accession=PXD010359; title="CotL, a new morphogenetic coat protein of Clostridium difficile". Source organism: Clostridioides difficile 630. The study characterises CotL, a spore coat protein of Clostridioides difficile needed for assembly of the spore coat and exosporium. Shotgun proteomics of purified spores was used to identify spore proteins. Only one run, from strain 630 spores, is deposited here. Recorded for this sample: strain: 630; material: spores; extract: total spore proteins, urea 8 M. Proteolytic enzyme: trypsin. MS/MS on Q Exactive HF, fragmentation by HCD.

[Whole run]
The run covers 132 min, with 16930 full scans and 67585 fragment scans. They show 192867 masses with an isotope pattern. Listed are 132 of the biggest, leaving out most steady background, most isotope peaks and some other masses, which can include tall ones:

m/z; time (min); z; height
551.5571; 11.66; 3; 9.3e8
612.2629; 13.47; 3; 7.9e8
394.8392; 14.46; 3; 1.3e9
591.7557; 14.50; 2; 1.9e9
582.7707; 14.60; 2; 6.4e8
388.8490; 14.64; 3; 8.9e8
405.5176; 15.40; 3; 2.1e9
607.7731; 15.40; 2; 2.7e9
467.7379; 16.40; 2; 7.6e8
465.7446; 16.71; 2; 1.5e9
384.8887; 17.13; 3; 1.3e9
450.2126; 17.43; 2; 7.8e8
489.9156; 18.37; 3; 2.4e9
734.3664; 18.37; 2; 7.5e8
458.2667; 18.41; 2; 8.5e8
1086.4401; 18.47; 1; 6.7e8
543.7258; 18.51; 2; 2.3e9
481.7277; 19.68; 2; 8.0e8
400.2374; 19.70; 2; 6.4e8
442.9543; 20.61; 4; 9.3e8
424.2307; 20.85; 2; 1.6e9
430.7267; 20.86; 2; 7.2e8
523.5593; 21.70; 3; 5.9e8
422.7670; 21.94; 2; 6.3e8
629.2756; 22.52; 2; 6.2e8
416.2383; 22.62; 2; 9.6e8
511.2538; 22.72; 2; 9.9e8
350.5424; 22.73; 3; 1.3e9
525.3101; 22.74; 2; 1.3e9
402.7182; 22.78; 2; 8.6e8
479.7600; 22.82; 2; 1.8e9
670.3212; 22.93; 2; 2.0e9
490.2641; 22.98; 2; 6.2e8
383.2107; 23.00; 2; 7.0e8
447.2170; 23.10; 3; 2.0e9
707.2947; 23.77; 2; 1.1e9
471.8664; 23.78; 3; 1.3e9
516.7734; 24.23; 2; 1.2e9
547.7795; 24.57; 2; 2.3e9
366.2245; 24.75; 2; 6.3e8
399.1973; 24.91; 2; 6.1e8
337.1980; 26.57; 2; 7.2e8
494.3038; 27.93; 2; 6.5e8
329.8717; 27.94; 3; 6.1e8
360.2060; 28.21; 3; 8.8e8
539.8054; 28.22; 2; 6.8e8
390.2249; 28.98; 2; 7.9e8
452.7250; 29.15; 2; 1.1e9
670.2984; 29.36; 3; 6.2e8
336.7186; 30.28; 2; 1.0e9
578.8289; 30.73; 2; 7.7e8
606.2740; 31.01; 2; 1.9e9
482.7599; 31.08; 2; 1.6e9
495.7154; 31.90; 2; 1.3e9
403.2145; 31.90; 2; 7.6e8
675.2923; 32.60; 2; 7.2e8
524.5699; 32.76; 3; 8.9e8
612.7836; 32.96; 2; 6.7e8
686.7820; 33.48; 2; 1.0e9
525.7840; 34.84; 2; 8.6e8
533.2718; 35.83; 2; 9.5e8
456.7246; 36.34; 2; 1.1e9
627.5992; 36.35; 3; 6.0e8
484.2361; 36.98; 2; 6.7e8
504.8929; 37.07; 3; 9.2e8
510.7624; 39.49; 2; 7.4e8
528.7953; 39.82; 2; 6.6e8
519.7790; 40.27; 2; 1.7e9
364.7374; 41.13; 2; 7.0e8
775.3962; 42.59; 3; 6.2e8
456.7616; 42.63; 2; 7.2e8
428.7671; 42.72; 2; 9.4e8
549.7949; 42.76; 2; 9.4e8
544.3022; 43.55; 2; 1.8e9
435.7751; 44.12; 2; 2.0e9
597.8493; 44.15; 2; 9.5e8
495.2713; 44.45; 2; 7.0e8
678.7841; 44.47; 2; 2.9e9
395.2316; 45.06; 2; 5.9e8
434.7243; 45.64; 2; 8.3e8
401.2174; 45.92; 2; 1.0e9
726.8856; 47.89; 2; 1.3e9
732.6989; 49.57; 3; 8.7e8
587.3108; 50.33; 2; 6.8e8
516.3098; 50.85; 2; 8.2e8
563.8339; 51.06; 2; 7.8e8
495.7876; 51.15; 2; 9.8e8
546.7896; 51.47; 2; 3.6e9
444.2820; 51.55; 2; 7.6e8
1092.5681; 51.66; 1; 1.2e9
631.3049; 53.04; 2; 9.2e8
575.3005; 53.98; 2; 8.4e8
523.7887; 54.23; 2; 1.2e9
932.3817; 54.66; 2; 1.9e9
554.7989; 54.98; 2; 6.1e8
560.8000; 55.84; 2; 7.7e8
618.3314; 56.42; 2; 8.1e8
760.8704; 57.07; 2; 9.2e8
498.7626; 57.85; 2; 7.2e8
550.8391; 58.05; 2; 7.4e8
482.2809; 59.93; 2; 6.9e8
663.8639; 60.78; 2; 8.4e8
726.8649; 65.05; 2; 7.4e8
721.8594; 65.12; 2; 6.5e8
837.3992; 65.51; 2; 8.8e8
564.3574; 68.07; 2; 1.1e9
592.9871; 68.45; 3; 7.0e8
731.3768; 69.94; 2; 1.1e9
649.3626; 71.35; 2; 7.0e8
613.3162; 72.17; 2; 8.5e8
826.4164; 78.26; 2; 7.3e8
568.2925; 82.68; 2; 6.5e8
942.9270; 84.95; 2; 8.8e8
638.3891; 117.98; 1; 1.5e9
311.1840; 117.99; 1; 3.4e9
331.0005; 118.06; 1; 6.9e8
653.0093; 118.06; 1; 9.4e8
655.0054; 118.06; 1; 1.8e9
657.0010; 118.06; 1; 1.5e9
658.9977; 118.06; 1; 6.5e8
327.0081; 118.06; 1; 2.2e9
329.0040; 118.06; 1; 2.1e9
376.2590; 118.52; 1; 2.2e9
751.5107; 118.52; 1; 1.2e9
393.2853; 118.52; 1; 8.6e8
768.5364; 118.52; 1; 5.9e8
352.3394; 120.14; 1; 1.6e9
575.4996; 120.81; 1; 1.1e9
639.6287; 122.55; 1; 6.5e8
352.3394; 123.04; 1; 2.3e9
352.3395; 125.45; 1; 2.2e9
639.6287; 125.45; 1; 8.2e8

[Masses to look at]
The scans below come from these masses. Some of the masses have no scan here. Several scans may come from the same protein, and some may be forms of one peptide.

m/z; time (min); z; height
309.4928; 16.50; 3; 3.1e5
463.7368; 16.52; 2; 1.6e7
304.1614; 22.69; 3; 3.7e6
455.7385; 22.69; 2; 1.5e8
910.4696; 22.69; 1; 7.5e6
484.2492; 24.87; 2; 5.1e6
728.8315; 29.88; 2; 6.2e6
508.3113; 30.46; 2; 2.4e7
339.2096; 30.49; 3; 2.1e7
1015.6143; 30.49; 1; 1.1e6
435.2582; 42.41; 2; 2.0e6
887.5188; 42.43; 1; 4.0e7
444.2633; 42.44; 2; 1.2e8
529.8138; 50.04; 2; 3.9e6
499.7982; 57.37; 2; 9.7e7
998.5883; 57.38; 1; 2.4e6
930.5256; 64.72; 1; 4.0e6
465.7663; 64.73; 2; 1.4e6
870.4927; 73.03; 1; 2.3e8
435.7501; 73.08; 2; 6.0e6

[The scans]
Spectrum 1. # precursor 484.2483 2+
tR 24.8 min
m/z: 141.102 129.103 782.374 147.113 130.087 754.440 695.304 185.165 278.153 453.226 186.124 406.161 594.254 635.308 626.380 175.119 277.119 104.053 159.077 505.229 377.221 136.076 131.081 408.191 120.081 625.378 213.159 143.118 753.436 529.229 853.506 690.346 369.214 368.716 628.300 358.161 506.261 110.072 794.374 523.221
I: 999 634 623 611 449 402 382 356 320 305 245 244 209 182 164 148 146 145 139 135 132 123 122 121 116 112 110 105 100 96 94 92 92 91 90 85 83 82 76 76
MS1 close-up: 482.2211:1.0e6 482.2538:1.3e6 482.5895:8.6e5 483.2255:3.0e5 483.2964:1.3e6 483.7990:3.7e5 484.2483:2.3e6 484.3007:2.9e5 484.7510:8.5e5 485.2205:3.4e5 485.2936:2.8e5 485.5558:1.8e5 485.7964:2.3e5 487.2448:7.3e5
Peaks accounted for: {"129.10": "y1-H2O", "782.37": "y6", "147.11": "y1", "130.09": "y1-NH3", "278.15": "y2", "186.12": "b1", "406.16": "int(FEE)", "635.31": "y5", "104.05": "imm(M)", "505.23": "int(FEEV)", "377.22": "y3", "120.08": "imm(F)", "690.35": "b5", "358.16": "int(EEV)", "506.26": "y4"}
Top hit: [Carbamidomethyl]-KFEEVMK
Estimated probability: 55%
Other candidates: K[Carbamidomethyl]FEEVMK (prob. 35%)

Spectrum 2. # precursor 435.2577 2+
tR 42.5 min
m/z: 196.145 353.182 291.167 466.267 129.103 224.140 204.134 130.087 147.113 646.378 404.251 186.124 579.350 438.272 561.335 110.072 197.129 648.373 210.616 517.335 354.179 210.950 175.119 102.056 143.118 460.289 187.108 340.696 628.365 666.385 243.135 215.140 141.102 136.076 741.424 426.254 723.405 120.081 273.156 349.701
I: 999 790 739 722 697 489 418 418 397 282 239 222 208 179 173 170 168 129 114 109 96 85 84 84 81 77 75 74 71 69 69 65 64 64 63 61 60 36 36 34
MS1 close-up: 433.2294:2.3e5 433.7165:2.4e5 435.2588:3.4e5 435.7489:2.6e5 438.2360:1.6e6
Peaks accounted for: {"353.18": "b3", "291.17": "y3", "466.27": "b4", "129.10": "y1-H2O", "224.14": "b2-H2O", "204.13": "y2", "130.09": "y1-NH3", "147.11": "y1", "404.25": "y4", "186.12": "y2-H2O", "579.35": "b5", "438.27": "a4", "561.34": "b5-H2O", "648.37": "b6-H2O", "517.34": "y5", "187.11": "y2-NH3", "628.37": "y6", "666.39": "b6", "426.25": "precursor-H2O^2+", "723.41": "b7", "273.16": "y3-H2O"}
Top hit: QLE[Dehydrated]IISGK
Estimated probability: 25%
Other candidates: none of these (prob. 75%)

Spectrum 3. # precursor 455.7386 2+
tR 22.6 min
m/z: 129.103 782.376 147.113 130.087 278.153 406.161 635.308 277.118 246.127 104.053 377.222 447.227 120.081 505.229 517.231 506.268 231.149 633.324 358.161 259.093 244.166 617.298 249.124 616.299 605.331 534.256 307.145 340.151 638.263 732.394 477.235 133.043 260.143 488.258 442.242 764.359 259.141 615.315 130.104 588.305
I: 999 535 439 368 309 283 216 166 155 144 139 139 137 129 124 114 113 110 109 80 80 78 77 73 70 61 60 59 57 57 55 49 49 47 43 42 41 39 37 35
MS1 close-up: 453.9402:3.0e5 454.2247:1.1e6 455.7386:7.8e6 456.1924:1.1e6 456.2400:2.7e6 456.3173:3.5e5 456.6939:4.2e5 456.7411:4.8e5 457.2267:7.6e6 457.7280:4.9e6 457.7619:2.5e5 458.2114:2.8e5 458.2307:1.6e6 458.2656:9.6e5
Peaks accounted for: {"129.10": "y1-H2O", "782.38": "y6", "147.11": "y1", "130.09": "y1-NH3", "278.15": "y2", "406.16": "int(FEE)", "635.31": "y5", "277.12": "int(FE)", "104.05": "imm(M)", "377.22": "y3", "447.23": "precursor-NH3^2+", "120.08": "imm(F)", "505.23": "int(FEEV)", "517.23": "b4-NH3", "506.27": "y4", "633.32": "b5", "358.16": "int(EEV)", "259.09": "int(EE)", "617.30": "y5-H2O", "249.12": "int(FE-CO)", "616.30": "b5-NH3", "605.33": "a5", "534.26": "b4", "340.15": "int(EEV-H2O)", "260.14": "y2-H2O", "488.26": "y4-H2O", "764.36": "b6", "259.14": "b2-NH3", "615.32": "b5-H2O", "130.10": "y1-H2O isotope"}
Top hit: KFEEVMK
Estimated probability: 99%

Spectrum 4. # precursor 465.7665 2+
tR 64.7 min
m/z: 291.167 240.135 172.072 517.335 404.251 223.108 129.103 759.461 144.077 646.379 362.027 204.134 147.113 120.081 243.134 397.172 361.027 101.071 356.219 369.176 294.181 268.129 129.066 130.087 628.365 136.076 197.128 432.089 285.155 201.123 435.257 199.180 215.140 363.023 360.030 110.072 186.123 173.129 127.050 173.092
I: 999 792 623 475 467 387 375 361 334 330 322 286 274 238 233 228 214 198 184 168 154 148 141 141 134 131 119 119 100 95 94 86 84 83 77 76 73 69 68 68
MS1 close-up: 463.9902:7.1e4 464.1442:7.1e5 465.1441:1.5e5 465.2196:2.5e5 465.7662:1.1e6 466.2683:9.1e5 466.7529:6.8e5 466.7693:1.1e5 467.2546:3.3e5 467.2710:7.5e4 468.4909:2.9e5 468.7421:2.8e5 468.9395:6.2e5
Peaks accounted for: {"291.17": "y3", "172.07": "b1", "517.34": "y5", "404.25": "y4", "129.10": "y1-H2O", "759.46": "y7", "144.08": "a1", "646.38": "y6", "204.13": "y2", "147.11": "y1", "243.13": "int(LE)", "397.17": "b3-NH3", "101.07": "imm(Q)", "356.22": "int(LEI)", "268.13": "b2-NH3", "130.09": "y1-NH3", "628.37": "y6-H2O", "285.16": "b2", "201.12": "int(IS)", "215.14": "int(LE-CO)", "186.12": "y2-H2O", "173.13": "int(IS-CO)"}
Top hit: [Carbamyl]-QLEIISGK
Estimated probability: 85%
Other candidates: none of these (prob. 15%)

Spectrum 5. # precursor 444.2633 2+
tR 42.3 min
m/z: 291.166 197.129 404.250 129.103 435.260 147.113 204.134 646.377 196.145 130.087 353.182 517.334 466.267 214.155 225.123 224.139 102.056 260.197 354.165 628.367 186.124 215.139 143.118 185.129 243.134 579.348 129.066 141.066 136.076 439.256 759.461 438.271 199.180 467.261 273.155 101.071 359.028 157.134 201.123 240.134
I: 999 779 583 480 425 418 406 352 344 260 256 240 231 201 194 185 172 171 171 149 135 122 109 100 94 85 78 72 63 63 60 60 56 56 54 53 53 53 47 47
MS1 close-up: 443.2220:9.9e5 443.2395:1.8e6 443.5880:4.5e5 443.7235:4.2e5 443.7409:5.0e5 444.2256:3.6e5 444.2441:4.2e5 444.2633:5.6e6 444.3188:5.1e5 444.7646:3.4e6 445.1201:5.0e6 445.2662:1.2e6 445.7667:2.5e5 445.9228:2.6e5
Compared with scan 4, the neutral mass is about 43.01 Da lighter. Recurring here: that scan's y1, y2, y3, y4, y5, y6 and y7.
Peaks accounted for: {"291.17": "y3", "404.25": "y4", "129.10": "y1-H2O", "435.26": "precursor-H2O^2+", "147.11": "y1", "204.13": "y2", "646.38": "y6", "130.09": "y1-NH3", "353.18": "b3-H2O", "517.33": "y5", "466.27": "b4-H2O", "214.16": "a2", "225.12": "b2-NH3", "224.14": "b2-H2O", "102.06": "imm(E)", "354.17": "b3-NH3", "628.37": "y6-H2O", "186.12": "y2-H2O", "215.14": "int(LE-CO)", "243.13": "int(LE)", "579.35": "b5-H2O", "759.46": "y7", "273.16": "y3-H2O", "101.07": "a1", "201.12": "int(IS)"}
Top hit: QLEIISGK
Estimated probability: 99%

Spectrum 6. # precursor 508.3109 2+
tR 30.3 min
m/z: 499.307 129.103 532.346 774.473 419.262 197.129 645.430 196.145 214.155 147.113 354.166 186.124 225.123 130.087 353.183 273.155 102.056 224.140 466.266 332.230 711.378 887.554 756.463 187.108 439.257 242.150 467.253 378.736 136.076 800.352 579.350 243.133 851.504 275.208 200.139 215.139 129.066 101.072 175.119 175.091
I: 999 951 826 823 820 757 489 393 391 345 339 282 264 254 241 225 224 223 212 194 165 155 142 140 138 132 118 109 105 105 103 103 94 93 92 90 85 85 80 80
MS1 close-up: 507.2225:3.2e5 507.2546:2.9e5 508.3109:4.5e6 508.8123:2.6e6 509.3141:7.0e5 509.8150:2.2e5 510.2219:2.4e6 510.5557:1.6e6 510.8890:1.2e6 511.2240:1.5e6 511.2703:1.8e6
Against scan 5, this peptide measures about 128.10 Da heavier. The peaks in common include scan 5's y1. Moved by the same mass: scan 5's y2 to 332.23 (y3 here), y3 to 419.26 (y4 here), y4 to 532.35 (y5 here), y5 to 645.43 (y6 here), y6 to 774.47 (y7 here).
Peaks accounted for: {"499.31": "precursor-H2O^2+", "129.10": "y1-H2O", "532.35": "y5", "774.47": "y7", "419.26": "y4", "645.43": "y6", "214.16": "a2", "147.11": "y1", "354.17": "b3-NH3", "186.12": "int(GK)", "225.12": "b2-NH3", "130.09": "y1-NH3", "353.18": "b3-H2O", "273.16": "int(SGK)", "102.06": "imm(E)", "224.14": "b2-H2O", "466.27": "b4-H2O", "332.23": "y3", "887.55": "y8", "756.46": "y7-H2O", "242.15": "b2", "467.25": "b4-NH3", "378.74": "y7-H2O^2+", "579.35": "b5-H2O", "243.13": "int(LE)", "851.50": "b8-H2O", "275.21": "y2", "215.14": "int(LE-CO)", "101.07": "a1"}
Top hit: QLEIISGKK
Estimated probability: 99%

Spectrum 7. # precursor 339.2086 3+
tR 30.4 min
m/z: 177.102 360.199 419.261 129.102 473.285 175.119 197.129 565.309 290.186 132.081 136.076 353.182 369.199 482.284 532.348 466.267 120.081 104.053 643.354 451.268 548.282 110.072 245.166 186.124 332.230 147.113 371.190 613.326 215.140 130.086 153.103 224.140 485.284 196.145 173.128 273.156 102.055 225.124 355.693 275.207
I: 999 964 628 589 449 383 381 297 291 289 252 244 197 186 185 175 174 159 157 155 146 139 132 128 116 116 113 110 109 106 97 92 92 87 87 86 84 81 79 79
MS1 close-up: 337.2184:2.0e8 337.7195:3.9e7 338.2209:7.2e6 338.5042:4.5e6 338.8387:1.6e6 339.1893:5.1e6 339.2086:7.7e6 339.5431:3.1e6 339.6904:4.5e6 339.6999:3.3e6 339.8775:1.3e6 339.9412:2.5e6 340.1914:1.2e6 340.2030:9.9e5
Same neutral mass as scan 6, in a different charge state and at about the same time. The peaks in common include scan 6's y1, y2, y3, y4 and y5.
Peaks accounted for: {"419.26": "y4", "129.10": "y1-H2O", "353.18": "b3-H2O", "532.35": "y5", "466.27": "b4-H2O", "332.23": "y3", "147.11": "y1", "371.19": "b3", "130.09": "y1-NH3", "224.14": "b2-H2O", "273.16": "int(SGK)", "102.06": "imm(E)", "225.12": "b2-NH3", "275.21": "y2"}
Top hit: QLEIISGKK
Estimated probability: 99%

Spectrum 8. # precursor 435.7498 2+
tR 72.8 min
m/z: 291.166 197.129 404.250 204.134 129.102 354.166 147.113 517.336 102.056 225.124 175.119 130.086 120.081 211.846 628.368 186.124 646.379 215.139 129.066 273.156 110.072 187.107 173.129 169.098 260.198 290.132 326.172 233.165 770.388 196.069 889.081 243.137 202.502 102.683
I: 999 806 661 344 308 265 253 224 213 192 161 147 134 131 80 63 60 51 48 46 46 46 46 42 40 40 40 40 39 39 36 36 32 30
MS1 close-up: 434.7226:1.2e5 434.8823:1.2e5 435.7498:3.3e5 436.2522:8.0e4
Relative to scan 5, the neutral mass is about 17.03 Da lighter. Shared peaks include that scan's y1, y2, y3, y4, y5 and y6.
Peaks accounted for: {"291.17": "y3", "197.13": "a2", "404.25": "y4", "204.13": "y2", "129.10": "y1-H2O", "354.17": "b3", "147.11": "y1", "517.34": "y5", "102.06": "imm(E)", "225.12": "b2", "130.09": "y1-NH3", "628.37": "y6-H2O", "186.12": "y2-H2O", "646.38": "y6", "273.16": "y3-H2O", "187.11": "y2-NH3", "326.17": "a3"}
Top hit: [Gln->pyro-Glu]-QLEIISGK
Estimated probability: 99%

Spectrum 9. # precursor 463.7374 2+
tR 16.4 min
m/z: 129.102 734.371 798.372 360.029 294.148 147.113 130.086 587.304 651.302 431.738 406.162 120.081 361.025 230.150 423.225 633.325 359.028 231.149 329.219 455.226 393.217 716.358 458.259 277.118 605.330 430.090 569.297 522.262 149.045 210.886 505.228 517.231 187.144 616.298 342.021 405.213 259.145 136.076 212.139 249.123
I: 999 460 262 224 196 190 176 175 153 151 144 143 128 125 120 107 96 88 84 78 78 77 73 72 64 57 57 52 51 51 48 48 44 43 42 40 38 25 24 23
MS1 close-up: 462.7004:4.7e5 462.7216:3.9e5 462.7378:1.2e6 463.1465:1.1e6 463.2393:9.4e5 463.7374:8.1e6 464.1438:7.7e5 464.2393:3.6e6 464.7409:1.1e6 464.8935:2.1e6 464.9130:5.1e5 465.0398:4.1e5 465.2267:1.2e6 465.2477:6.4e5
Compared with scan 3, the neutral mass is about 16.00 Da heavier. Shared peaks include scan 3's b5 and y1. Shifted by that mass: scan 3's y2 to 294.15, y3 to 393.22, y4 to 522.26, y5 to 651.30, y6 to 798.37.
Peaks accounted for: {"129.10": "y1-H2O", "734.37": "y6-CH4SO", "798.37": "y6", "294.15": "y2", "147.11": "y1", "130.09": "y1-NH3", "587.30": "y5-CH4SO", "651.30": "y5", "431.74": "precursor-CH4SO^2+", "406.16": "int(FEE)", "120.08": "imm(F)", "230.15": "y2-CH4SO", "633.33": "b5", "329.22": "y3-CH4SO", "455.23": "precursor-NH3^2+", "393.22": "y3", "716.36": "b6-CH4SO", "458.26": "y4-CH4SO", "277.12": "y2-NH3", "605.33": "a5", "522.26": "y4", "505.23": "y4-NH3", "517.23": "b4-NH3", "616.30": "b5-NH3", "405.21": "b3", "259.15": "b2-NH3"}
Top hit: KFEEVM[Oxidation]K
Estimated probability: 99%

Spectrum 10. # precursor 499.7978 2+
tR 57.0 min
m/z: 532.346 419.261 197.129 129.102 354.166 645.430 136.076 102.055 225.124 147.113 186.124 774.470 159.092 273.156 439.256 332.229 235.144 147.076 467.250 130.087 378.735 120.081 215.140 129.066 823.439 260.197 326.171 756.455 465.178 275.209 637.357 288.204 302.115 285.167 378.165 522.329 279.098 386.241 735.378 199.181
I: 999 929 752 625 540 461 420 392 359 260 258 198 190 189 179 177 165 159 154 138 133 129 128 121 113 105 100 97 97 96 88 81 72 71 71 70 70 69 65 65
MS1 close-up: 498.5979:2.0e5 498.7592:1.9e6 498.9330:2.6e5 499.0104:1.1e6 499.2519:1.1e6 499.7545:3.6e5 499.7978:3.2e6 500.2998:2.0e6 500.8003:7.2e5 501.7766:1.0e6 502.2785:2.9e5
Compared with scan 7, the neutral mass is about 17.02 Da lighter. The peaks in common include that scan's y1, y2, y3, y4 and y5. Moved by the same mass: scan 7's b3 to 354.17.
Peaks accounted for: {"532.35": "y5", "419.26": "y4", "197.13": "a2", "129.10": "y1-H2O", "354.17": "b3", "645.43": "y6", "102.06": "imm(E)", "225.12": "b2", "147.11": "y1", "186.12": "int(GK)", "774.47": "y7", "273.16": "int(SGK)", "439.26": "a4", "332.23": "y3", "467.25": "b4", "130.09": "y1-NH3", "378.74": "y7-H2O^2+", "326.17": "a3", "756.46": "y7-H2O", "275.21": "y2", "386.24": "int(ISGK)"}
Top hit: [Gln->pyro-Glu]-QLEIISGKK
Estimated probability: 99%

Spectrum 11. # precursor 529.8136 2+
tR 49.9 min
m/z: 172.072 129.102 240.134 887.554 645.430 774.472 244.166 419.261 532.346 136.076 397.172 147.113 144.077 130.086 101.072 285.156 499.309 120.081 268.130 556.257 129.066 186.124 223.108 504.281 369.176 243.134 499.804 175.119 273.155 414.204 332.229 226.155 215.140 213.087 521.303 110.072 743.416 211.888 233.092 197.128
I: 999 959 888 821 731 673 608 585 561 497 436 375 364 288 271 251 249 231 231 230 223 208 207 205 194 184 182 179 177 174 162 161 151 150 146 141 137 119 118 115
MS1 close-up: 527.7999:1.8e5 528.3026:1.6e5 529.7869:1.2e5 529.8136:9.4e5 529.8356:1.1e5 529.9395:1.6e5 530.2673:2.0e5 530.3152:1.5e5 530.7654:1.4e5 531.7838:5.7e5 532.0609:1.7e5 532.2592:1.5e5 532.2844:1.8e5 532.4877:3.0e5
Relative to scan 6, the neutral mass is about 43.01 Da heavier. Shared peaks include scan 6's y1, y3, y4, y5, y6, y7 and y8. Shifted by that mass: that scan's b2 to 285.16.
Peaks accounted for: {"172.07": "b1", "129.10": "y1-H2O", "887.55": "y8", "645.43": "y6", "774.47": "y7", "419.26": "y4", "532.35": "y5", "397.17": "b3-NH3", "147.11": "y1", "144.08": "a1", "130.09": "y1-NH3", "101.07": "imm(Q)", "285.16": "b2", "268.13": "b2-NH3", "186.12": "int(GK)", "243.13": "int(LE)", "273.16": "int(SGK)", "332.23": "y3", "215.14": "int(LE-CO)", "521.30": "precursor-NH3^2+"}
Top hit: [Carbamyl]-QLEIISGKK
Estimated probability: 85%
Other candidates: none of these (prob. 15%)

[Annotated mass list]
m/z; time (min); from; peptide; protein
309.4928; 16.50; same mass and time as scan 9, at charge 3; KFEEVM[Oxidation]K; hadB
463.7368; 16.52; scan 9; KFEEVM[Oxidation]K; hadB
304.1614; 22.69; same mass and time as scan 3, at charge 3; KFEEVMK; hadB
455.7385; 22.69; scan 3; KFEEVMK; hadB
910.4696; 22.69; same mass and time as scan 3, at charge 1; KFEEVMK; hadB
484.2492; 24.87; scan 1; [Carbamidomethyl]-KFEEVMK (site uncertain); hadB
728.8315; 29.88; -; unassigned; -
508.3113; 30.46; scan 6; QLEIISGKK; hadB
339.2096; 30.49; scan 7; QLEIISGKK; hadB
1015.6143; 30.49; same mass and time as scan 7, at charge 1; QLEIISGKK; hadB
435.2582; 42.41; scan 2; QLE[Dehydrated]IISGK (only a guess); hadB, if the peptide is right
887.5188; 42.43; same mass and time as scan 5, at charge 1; QLEIISGK; hadB
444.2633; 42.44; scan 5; QLEIISGK; hadB
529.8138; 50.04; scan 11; [Carbamyl]-QLEIISGKK; hadB
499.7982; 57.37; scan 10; [Gln->pyro-Glu]-QLEIISGKK; hadB
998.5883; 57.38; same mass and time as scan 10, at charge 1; [Gln->pyro-Glu]-QLEIISGKK; hadB
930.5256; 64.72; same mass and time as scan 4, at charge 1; [Carbamyl]-QLEIISGK; hadB
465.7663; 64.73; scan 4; [Carbamyl]-QLEIISGK; hadB
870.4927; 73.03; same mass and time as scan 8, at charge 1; [Gln->pyro-Glu]-QLEIISGK; hadB
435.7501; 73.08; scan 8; [Gln->pyro-Glu]-QLEIISGK; hadB

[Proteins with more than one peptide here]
- Scans 1, 3, 4, 5, 6, 7, 8, 9, 10 and 11: 3 peptides of (R)-2-hydroxyisocaproyl-CoA dehydratase alpha subunit (hadB, Q5U924). These scans cover residues 166-174 and 179-185 of its 408 residues. Scan 2 may belong here too.